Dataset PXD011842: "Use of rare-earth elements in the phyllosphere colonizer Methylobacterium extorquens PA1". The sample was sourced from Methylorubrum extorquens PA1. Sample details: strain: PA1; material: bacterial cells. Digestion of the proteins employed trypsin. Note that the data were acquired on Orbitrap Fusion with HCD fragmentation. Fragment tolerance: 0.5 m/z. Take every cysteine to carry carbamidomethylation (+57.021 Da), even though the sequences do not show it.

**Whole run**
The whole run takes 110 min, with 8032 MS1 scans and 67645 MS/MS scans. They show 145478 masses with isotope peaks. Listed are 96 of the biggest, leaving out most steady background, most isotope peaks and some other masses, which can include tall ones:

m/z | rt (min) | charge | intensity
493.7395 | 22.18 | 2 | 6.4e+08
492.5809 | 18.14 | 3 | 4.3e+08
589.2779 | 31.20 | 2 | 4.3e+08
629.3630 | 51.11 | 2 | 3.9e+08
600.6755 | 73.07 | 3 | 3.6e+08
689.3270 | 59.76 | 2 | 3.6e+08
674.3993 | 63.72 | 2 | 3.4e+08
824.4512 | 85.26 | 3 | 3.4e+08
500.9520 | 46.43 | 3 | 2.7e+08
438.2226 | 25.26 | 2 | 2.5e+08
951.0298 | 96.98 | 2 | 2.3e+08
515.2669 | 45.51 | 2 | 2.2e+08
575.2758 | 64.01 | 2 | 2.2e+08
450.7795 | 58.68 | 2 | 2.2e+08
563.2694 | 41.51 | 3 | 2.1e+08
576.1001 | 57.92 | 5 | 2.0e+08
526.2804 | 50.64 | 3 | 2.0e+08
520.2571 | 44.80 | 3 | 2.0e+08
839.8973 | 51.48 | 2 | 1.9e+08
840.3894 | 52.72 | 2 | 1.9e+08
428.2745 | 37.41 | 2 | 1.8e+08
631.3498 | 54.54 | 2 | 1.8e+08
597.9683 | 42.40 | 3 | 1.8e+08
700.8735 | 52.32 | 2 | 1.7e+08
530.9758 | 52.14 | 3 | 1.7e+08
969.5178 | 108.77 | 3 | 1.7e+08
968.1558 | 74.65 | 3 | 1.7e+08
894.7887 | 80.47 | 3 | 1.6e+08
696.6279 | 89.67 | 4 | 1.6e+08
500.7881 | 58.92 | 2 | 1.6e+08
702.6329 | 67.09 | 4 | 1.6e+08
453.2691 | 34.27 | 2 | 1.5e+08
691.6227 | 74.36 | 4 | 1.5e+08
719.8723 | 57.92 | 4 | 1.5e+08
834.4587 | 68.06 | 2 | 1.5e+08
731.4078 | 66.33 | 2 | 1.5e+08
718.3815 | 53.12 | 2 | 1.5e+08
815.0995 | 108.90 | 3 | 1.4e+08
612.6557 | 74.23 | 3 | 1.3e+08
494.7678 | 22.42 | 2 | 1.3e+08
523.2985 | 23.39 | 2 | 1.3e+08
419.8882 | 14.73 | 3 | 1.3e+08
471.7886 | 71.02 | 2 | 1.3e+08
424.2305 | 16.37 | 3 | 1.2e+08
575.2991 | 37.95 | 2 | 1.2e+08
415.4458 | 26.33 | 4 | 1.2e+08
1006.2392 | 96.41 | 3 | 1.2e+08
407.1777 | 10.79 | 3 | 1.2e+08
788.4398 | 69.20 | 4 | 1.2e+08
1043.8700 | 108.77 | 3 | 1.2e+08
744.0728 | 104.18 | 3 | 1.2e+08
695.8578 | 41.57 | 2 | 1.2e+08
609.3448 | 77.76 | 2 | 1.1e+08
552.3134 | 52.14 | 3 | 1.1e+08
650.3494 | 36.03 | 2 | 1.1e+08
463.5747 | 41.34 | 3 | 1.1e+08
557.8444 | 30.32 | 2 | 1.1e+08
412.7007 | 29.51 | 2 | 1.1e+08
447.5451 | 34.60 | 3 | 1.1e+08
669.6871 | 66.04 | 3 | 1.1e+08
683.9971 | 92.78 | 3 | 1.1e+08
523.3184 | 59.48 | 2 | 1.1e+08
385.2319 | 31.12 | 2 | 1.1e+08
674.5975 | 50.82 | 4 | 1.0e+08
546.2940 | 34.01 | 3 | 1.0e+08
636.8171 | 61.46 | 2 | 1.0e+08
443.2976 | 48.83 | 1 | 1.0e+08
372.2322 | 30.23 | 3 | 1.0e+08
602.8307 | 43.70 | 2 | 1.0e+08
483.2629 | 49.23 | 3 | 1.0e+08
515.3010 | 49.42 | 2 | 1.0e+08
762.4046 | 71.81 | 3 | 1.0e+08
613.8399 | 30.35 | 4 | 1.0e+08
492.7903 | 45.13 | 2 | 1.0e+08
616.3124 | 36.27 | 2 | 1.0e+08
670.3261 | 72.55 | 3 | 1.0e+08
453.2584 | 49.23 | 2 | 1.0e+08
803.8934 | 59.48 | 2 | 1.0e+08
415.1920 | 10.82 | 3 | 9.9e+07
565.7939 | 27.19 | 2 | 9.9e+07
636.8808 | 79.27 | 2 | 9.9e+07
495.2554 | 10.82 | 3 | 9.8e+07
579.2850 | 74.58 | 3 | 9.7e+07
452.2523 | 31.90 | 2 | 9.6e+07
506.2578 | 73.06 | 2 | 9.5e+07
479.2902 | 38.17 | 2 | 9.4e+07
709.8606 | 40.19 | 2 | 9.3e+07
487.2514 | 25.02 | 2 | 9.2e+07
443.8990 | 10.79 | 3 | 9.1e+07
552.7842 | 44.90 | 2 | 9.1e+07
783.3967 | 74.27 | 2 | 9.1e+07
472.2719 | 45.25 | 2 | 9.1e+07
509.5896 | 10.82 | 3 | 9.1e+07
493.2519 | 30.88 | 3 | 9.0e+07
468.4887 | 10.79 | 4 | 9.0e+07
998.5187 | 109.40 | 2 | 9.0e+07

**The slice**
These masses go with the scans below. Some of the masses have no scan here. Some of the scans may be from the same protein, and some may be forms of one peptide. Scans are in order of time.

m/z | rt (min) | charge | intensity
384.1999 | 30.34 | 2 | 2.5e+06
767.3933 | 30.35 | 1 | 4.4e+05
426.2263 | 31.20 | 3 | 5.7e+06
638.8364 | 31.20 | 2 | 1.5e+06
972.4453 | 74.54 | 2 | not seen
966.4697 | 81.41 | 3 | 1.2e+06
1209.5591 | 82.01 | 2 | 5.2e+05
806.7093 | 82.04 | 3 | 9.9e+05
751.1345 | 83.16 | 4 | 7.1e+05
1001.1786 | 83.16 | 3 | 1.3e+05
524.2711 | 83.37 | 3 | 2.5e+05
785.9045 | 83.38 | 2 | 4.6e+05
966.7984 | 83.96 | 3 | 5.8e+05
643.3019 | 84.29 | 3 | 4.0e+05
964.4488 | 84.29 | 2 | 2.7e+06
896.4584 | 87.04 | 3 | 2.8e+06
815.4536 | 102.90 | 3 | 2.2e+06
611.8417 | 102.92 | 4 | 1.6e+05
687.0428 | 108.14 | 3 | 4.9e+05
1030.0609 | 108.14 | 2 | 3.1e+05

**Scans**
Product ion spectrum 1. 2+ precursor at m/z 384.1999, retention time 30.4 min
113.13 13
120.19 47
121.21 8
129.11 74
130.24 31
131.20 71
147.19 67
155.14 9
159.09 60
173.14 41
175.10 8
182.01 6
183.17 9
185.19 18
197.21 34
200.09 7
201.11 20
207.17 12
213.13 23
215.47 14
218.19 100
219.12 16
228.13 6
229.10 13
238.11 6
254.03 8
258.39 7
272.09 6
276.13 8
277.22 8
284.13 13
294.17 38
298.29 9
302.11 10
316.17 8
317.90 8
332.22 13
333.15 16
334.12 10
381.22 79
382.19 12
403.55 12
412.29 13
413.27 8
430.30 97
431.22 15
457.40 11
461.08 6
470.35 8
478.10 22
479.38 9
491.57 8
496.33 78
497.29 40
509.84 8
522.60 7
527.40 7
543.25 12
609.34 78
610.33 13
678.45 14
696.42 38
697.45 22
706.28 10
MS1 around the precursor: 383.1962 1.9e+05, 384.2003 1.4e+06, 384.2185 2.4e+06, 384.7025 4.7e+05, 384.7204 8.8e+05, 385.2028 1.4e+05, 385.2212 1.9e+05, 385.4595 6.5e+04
Fragment assignments: y1+ at 147.19, y2+ at 294.17, y3+ at 381.22, y4+ at 496.33, y5+ at 609.34, y6+ at 696.42, b2+ at 159.09, b3+ at 272.09, y1-H2O+ at 129.11, y2-H2O+ at 276.13, b3-H2O+ at 254.03, a2+ at 131.20, F immonium at 120.19, y3+ isotope at 382.19, y5+ isotope at 610.33, y6+ isotope at 697.45
ID: ASLDSFK
Estimated confidence: 99%

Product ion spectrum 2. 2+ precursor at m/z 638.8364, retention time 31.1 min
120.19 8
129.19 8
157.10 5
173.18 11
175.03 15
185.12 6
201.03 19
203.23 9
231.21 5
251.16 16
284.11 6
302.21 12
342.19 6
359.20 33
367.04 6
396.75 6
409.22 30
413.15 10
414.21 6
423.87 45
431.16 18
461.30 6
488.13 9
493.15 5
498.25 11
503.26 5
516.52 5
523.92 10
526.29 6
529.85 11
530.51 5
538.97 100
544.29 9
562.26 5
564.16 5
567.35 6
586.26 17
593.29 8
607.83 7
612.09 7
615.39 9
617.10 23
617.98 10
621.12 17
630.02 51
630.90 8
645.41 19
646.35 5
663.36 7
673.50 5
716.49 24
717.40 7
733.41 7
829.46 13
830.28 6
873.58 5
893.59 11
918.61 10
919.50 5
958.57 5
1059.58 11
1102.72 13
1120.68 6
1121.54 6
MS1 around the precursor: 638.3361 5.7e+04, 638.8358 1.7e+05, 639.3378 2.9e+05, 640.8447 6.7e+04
Fragment assignments: y1+ at 175.03, y3+ at 359.20, y6+ at 733.41, y7++ at 423.87, y8++ at 488.13, y9++ at 538.97, b2+ at 201.03, b3+ at 302.21, b4+ at 431.16, b5+ at 544.29, b6+ at 615.39, b8+ at 918.61, b10+ at 1102.72, y1-H2O+ at 157.10, y3-NH3+ at 342.19, y4-NH3+ at 498.25, y5-NH3+ at 645.41, y7-NH3+ at 829.46, y8-NH3+ at 958.57, y9-NH3+ at 1059.58, y9-H2O++ at 529.85, b3-H2O+ at 284.11, b4-H2O+ at 413.15, b5-H2O+ at 526.29, a2+ at 173.18, precursor-H2O++ at 630.02, F immonium at 120.19, y5-NH3+ isotope at 646.35, y7-NH3+ isotope at 830.28, b8+ isotope at 919.50
ID: AETEIAFRPSR
Estimated confidence: 99%

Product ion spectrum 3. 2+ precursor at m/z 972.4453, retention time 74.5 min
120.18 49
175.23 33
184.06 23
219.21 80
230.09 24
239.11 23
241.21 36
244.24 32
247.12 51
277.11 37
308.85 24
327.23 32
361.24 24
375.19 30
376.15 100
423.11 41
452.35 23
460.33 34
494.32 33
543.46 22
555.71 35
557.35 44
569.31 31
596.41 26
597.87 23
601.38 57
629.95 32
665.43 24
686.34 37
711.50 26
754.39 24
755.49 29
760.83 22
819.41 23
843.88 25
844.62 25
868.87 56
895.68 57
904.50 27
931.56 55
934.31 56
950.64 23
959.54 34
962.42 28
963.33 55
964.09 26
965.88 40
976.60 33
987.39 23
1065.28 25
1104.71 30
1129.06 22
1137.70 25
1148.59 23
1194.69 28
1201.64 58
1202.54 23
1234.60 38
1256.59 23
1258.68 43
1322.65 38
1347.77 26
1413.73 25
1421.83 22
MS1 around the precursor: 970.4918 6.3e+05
Fragment assignments: y1+ at 175.23, y3+ at 361.24, y4+ at 460.33, y5+ at 557.35, y7+ at 819.41, y8+ at 934.31, y10+ at 1104.71, y11+ at 1201.64, y11++ at 601.38, y12+ at 1258.68, y12++ at 629.95, y13+ at 1421.83, y13++ at 711.50, b2+ at 247.12, b3+ at 376.15, b5+ at 686.34, a2+ at 219.21, precursor-H2O++ at 963.33, y11+ isotope at 1202.54
ID: FVEFYGPGLDDM(ox)PVADR
Estimated confidence: 99%

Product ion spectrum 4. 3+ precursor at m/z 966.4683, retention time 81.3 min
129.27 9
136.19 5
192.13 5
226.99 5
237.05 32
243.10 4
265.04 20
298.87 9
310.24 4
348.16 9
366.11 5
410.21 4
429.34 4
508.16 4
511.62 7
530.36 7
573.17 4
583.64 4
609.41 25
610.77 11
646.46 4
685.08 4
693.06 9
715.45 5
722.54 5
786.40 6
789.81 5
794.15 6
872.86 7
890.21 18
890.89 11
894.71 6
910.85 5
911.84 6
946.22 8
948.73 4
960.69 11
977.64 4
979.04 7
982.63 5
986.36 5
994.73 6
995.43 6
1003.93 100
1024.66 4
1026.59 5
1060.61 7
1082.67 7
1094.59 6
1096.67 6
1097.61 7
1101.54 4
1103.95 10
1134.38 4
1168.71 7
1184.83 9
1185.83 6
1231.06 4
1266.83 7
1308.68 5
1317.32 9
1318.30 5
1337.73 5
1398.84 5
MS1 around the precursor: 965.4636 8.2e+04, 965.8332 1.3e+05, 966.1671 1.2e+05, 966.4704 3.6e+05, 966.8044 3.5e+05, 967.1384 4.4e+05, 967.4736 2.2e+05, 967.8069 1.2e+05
Fragment assignments: y5+ at 609.41, y6+ at 722.54, y10+ at 1096.67, y13+ at 1337.73, y17++ at 890.21, y19++ at 1003.93, y21++ at 1103.95, y23++ at 1266.83, y24++ at 1317.32, y25++ at 1398.84, b2+ at 265.04, b3+ at 366.11, y1-H2O+ at 129.27, y18-H2O++ at 946.22, a2+ at 237.05, b3-H2O+ or y3-NH3+ at 348.16, b22-H2O++ or y22++ at 1184.83, precursor-H2O+++ at 960.69, Y immonium at 136.19
ID: TYTYYSIPEAEKNGLADSTALPFSMK
Estimated confidence: 99%

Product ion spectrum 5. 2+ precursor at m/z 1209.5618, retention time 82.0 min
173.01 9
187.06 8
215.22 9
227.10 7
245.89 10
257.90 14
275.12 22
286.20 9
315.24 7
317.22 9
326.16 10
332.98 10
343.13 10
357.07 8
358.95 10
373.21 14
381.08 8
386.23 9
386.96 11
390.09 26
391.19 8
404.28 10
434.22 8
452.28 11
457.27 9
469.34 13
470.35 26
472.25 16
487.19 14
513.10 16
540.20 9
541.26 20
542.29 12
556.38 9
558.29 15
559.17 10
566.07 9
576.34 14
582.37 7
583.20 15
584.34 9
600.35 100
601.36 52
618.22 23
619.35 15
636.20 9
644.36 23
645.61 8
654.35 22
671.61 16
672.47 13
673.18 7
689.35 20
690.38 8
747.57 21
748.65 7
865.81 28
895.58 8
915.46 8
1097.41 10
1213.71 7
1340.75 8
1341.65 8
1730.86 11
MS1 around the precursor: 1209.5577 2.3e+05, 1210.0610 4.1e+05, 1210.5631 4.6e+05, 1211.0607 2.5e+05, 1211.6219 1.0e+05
Fragment assignments: y2+ at 275.12, y3+ at 390.09, y5+ at 600.35, y6+ at 747.57, y12+ at 1340.75, b2+ at 173.01, b3+ at 286.20, b4+ at 373.21, b5+ at 487.19, b6+ at 618.22, b7+ at 689.35, b9+ at 915.46, y5-H2O+ at 582.37, y5-NH3+ at 583.20, b5-H2O+ at 469.34, b5-NH3+ at 470.35, y3+ isotope at 391.19, y5+ isotope at 601.36, b7+ isotope at 690.38, y6+ isotope at 748.65, y12+ isotope at 1341.65
ID: ATISNMAPEYGATCGFFPIDQK
Estimated confidence: 99%

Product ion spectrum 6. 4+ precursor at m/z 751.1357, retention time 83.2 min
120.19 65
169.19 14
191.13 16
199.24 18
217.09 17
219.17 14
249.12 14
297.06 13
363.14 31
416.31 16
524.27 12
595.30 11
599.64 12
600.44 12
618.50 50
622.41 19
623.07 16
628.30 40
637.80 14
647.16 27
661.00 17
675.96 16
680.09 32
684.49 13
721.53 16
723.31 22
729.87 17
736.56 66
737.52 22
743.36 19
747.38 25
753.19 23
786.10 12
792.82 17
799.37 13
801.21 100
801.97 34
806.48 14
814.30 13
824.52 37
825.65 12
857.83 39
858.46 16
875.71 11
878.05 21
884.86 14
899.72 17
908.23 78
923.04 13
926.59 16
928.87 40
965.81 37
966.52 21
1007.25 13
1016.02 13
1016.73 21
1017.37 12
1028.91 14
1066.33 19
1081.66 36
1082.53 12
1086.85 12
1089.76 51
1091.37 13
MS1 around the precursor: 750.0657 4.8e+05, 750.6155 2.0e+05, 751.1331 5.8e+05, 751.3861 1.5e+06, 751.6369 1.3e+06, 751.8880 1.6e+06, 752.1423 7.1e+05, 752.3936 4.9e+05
Fragment assignments: y12++ at 622.41, y13++ at 680.09, y14++ at 736.56, y15++ at 801.21, y16++ at 857.83, y17++ at 908.23, y18++ at 965.81, y19++ at 1016.02, y20++ at 1089.76, b4+ at 416.31, b6+ at 628.30, b7++ at 363.14, b8+ at 824.52, b8-H2O+ at 806.48, F immonium at 120.19
ID: DAKTPDPVFTDTLELDMSTVRPSLAGPK
Estimated confidence: 90%

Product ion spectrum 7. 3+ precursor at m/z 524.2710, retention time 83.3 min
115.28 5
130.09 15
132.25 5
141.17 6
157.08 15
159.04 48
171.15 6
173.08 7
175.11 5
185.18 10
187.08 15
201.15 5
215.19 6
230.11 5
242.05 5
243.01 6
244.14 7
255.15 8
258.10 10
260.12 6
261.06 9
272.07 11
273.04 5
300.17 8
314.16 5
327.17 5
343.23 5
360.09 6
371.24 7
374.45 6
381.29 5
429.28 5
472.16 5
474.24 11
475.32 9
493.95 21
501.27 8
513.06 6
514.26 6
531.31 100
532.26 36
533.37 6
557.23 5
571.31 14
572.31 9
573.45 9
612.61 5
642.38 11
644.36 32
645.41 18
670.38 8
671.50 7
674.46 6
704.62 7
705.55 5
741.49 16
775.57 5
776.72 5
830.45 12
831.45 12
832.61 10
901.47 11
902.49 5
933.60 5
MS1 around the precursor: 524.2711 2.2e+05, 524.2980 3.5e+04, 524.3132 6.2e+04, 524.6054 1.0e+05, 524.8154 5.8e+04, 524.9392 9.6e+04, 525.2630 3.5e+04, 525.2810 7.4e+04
Fragment assignments: y1+ at 175.11, y4+ at 474.24, y5+ at 531.31, y6+ at 644.36, y7+ at 830.45, y8+ at 901.47, b2+ at 187.08, b3+ at 300.17, b4+ at 429.28, b6+ at 571.31, b7+ at 670.38, b8++ at 371.24, y1-H2O+ at 157.08, y3-NH3+ at 343.23, y5-NH3+ at 514.26, b8+ or y14-H2O++ at 741.49, W immonium at 159.04, y5+ isotope at 532.26, y6+ isotope at 645.41, y8+ isotope at 902.49
ID: ADIEAAVAWLGNQGR
Estimated confidence: 99%

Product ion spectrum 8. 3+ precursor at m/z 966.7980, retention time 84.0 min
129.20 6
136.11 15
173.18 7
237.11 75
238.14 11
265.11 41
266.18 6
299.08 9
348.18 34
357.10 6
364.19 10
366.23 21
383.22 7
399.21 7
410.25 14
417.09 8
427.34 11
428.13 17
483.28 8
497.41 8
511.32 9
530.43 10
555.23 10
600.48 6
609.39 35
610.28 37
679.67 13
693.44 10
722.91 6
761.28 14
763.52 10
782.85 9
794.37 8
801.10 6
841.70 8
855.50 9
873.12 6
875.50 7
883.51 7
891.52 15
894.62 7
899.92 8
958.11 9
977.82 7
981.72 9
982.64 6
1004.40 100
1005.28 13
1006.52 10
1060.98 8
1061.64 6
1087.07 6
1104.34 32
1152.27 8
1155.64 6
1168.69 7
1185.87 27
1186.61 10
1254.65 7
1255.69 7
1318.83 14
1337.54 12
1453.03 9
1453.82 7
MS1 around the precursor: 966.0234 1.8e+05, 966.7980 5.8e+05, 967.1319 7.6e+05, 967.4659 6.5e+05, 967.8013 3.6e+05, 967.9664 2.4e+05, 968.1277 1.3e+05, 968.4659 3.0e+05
Fragment assignments: y5+ at 609.39, y8+ at 894.62, y9+ at 981.72, y13+ at 1337.54, y16++ at 855.50, y19++ at 1004.40, y20++ at 1060.98, y21++ at 1104.34, y22++ at 1185.87, b2+ at 265.11, b3+ at 366.23, b11+ at 1318.83, y1-H2O+ at 129.20, b4-H2O+ at 511.32, b6-H2O+ at 761.28, b14-H2O++ at 801.10, a2+ at 237.11, b3-H2O+ or y3-NH3+ at 348.18, Y immonium at 136.11, y9+ isotope at 982.64
ID: TYTYYSIPEAEKN(deam)GLADSTALPFSMK
Estimated confidence: 45%
Runners-up: anything else (55%)

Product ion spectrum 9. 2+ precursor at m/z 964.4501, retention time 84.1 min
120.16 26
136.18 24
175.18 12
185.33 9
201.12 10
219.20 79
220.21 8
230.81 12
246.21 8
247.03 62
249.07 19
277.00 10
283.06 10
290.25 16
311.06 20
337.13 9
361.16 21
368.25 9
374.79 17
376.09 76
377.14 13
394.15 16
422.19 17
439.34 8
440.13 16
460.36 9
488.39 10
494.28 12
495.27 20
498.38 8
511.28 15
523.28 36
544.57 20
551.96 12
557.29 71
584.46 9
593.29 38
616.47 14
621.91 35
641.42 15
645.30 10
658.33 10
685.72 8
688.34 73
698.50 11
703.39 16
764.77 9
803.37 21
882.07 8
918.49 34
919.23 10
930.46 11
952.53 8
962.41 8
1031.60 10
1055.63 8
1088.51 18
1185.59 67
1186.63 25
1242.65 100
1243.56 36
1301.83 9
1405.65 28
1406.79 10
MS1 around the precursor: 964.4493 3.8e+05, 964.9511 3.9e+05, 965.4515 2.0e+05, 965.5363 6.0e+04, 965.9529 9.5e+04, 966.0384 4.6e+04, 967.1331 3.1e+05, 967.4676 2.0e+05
Relative to scan 3, the neutral mass is about 15.99 Da lighter. Shared peaks include that scan's b2+, b3+, y1+, y3+, y4+ and y5+. Moved by the same mass, divided by the ion's charge: scan 3's y7+ to 803.37, y8+ to 918.49, y10+ to 1088.51, y11+ to 1185.59, y11++ to 593.29.
Fragment assignments: y1+ at 175.18, y2+ at 290.25, y3+ at 361.16, y4+ at 460.36, y5+ at 557.29, y6+ at 688.34, y7+ at 803.37, y8+ at 918.49, y9+ at 1031.60, y10+ at 1088.51, y11+ at 1185.59, y11++ at 593.29, y12+ at 1242.65, y12++ at 621.91, y13+ at 1405.65, y13++ at 703.39, b2+ at 247.03, b3+ at 376.09, b4+ at 523.28, y11-H2O++ at 584.46, y16-H2O++ at 882.07, a2+ at 219.20, a4+ at 495.27, a5+ at 658.33, Y immonium at 136.18, b3+ isotope at 377.14, y11+ isotope at 1186.63, y12+ isotope at 1243.56, y13+ isotope at 1406.79
ID: FVEFYGPGLDDMPVADR
Estimated confidence: 99%

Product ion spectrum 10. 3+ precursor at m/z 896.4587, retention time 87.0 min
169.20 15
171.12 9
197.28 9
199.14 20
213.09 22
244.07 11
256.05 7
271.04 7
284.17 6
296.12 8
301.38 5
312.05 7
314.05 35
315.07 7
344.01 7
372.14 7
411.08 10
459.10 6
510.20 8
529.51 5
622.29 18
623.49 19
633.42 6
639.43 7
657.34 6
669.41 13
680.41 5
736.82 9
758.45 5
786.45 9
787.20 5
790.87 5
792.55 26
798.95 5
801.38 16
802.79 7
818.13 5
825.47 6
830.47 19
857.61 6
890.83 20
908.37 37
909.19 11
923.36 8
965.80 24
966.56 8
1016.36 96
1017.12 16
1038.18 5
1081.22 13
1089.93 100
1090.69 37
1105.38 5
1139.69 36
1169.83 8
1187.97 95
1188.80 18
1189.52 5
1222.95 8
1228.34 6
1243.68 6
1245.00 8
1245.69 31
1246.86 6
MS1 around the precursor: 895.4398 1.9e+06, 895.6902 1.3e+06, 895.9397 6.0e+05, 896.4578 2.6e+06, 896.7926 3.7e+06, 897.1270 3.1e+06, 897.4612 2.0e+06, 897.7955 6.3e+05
Against scan 6, the neutral mass is about 314.16 Da lighter. Shared peaks include scan 6's y12++, y14++, y15++, y16++, y17++, y18++, y19++ and y20++. Shifted by that mass: scan 6's b6+ to 314.05 (b3+ here), b8+ to 510.20 (b5+ here).
Fragment assignments: y2+ at 244.07, y4+ at 372.14, y7+ at 669.41, y8+ at 825.47, y12+ at 1243.68, y12++ at 622.29, y14++ at 736.82, y15++ at 801.38, y16++ at 857.61, y17++ at 908.37, y18++ at 965.80, y19++ at 1016.36, y20++ at 1089.93, y22++ at 1187.97, y23++ at 1245.00, y23+++ at 830.47, b2+ at 199.14, b3+ at 314.05, b4+ at 411.08, b5+ at 510.20, b6+ at 657.34, b7+ at 758.45, b23++ at 1222.95, y3-NH3+ at 284.17, b3-H2O+ at 296.12, a2+ at 171.12
ID: TPDPVFTDTLELDMSTVRPSLAGPK
Estimated confidence: 99%

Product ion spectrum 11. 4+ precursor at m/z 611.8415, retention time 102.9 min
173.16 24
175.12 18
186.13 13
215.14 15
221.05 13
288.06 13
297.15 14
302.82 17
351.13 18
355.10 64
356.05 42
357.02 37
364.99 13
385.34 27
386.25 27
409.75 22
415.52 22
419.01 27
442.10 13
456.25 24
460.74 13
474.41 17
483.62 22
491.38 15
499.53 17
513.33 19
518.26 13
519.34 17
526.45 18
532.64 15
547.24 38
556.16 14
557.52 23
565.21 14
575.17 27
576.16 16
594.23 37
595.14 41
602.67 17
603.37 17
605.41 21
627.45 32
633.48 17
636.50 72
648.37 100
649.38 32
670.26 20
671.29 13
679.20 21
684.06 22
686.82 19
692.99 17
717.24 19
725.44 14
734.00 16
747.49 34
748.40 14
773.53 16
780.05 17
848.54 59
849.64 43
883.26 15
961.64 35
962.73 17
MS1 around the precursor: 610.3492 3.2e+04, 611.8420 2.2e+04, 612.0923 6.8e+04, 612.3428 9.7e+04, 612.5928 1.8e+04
Fragment assignments: y1+ at 175.12, y2+ at 288.06, y4+ at 547.24, y5+ at 648.37, y6+ at 747.49, y7+ at 848.54, y8+ at 961.64, b4+ at 386.25, b5+ at 499.53, b7+ at 725.44, b13++ at 636.50, b14++ at 692.99, b13-H2O++ at 627.45, b14-H2O++ at 684.06, a2+ at 173.16, y5+ isotope at 649.38, y6+ isotope at 748.40, y8+ isotope at 962.73
ID: LSGKLPEGTTATDLVLTVTQMLR
Estimated confidence: 99%

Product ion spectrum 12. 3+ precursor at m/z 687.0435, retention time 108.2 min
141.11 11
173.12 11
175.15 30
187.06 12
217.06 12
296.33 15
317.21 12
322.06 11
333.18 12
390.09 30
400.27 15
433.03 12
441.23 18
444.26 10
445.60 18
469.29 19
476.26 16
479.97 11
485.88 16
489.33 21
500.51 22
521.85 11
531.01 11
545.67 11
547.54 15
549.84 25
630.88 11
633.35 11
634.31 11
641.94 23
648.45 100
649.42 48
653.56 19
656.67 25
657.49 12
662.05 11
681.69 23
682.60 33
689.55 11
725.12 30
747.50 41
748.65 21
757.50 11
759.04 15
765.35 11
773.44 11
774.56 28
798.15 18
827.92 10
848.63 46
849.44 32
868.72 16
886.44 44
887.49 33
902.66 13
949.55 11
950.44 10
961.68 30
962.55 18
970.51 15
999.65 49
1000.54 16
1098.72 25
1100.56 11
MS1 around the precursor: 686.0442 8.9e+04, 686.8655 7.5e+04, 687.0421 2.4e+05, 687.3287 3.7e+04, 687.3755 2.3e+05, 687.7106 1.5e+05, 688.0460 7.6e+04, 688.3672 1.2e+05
Against scan 11, the neutral mass is about 385.23 Da lighter. The peaks in common include that scan's y1+, y4+, y5+, y6+, y7+ and y8+. Shifted by that mass, divided by the ion's charge: scan 11's b14++ to 500.51 (b10++ here).
Fragment assignments: y1+ at 175.15, y4+ at 547.54, y5+ at 648.45, y6+ at 747.50, y7+ at 848.63, y8+ at 961.68, y9++ at 531.01, b10+ at 999.65, b10++ at 500.51, b11+ at 1098.72, b11++ at 549.84, b9+ or b17++ at 886.44, y5+ isotope at 649.42, y6+ isotope at 748.65, y7+ isotope at 849.44, y8+ isotope at 962.55, b10+ isotope at 1000.54
ID: LPEGTTATDLVLTVTQMLR
Estimated confidence: 90%

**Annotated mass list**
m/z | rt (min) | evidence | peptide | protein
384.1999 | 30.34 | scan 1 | ASLDSFK | Aconitate hydratase (B7KPW5)
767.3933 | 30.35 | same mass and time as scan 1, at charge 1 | ASLDSFK | Aconitate hydratase (B7KPW5)
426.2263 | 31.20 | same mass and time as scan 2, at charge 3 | AETEIAFRPSR | Aconitate hydratase (B7KPW5)
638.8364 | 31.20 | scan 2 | AETEIAFRPSR | Aconitate hydratase (B7KPW5)
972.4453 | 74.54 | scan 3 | FVEFYGPGLDDM(ox)PVADR | Aconitate hydratase (B7KPW5)
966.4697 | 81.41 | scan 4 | TYTYYSIPEAEKNGLADSTALPFSMK | Aconitate hydratase (B7KPW5)
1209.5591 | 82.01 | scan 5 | ATISNMAPEYGATCGFFPIDQK | Aconitate hydratase (B7KPW5)
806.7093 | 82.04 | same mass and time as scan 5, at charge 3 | ATISNMAPEYGATCGFFPIDQK | Aconitate hydratase (B7KPW5)
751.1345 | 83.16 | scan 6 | DAKTPDPVFTDTLELDMSTVRPSLAGPK | Aconitate hydratase (B7KPW5)
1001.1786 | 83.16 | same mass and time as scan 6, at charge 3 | DAKTPDPVFTDTLELDMSTVRPSLAGPK | Aconitate hydratase (B7KPW5)
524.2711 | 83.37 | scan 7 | ADIEAAVAWLGNQGR | Aconitate hydratase (B7KPW5)
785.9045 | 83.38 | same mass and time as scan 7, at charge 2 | ADIEAAVAWLGNQGR | Aconitate hydratase (B7KPW5)
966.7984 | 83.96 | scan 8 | TYTYYSIPEAEKN(deam)GLADSTALPFSMK (only a guess) | Aconitate hydratase (B7KPW5), if the peptide is right
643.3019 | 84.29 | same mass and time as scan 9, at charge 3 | FVEFYGPGLDDMPVADR | Aconitate hydratase (B7KPW5)
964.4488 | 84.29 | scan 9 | FVEFYGPGLDDMPVADR | Aconitate hydratase (B7KPW5)
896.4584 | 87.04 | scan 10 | TPDPVFTDTLELDMSTVRPSLAGPK | Aconitate hydratase (B7KPW5)
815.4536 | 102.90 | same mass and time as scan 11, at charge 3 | LSGKLPEGTTATDLVLTVTQMLR | Aconitate hydratase (B7KPW5)
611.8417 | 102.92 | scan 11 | LSGKLPEGTTATDLVLTVTQMLR | Aconitate hydratase (B7KPW5)
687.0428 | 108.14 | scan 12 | LPEGTTATDLVLTVTQMLR | Aconitate hydratase (B7KPW5)
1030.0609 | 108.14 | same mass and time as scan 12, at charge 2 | LPEGTTATDLVLTVTQMLR | Aconitate hydratase (B7KPW5)

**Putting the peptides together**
- Scans 1, 2, 3, 4, 5, 6, 7, 9, 10, 11 and 12: 10 peptides of Aconitate hydratase (Mchl_2862, B7KPW5, Methylorubrum extorquens). These scans cover residues 2-8, 19-44, 62-87, 256-278, 286-324 and 354-381 of its 899 residues. Scan 8 may belong here too.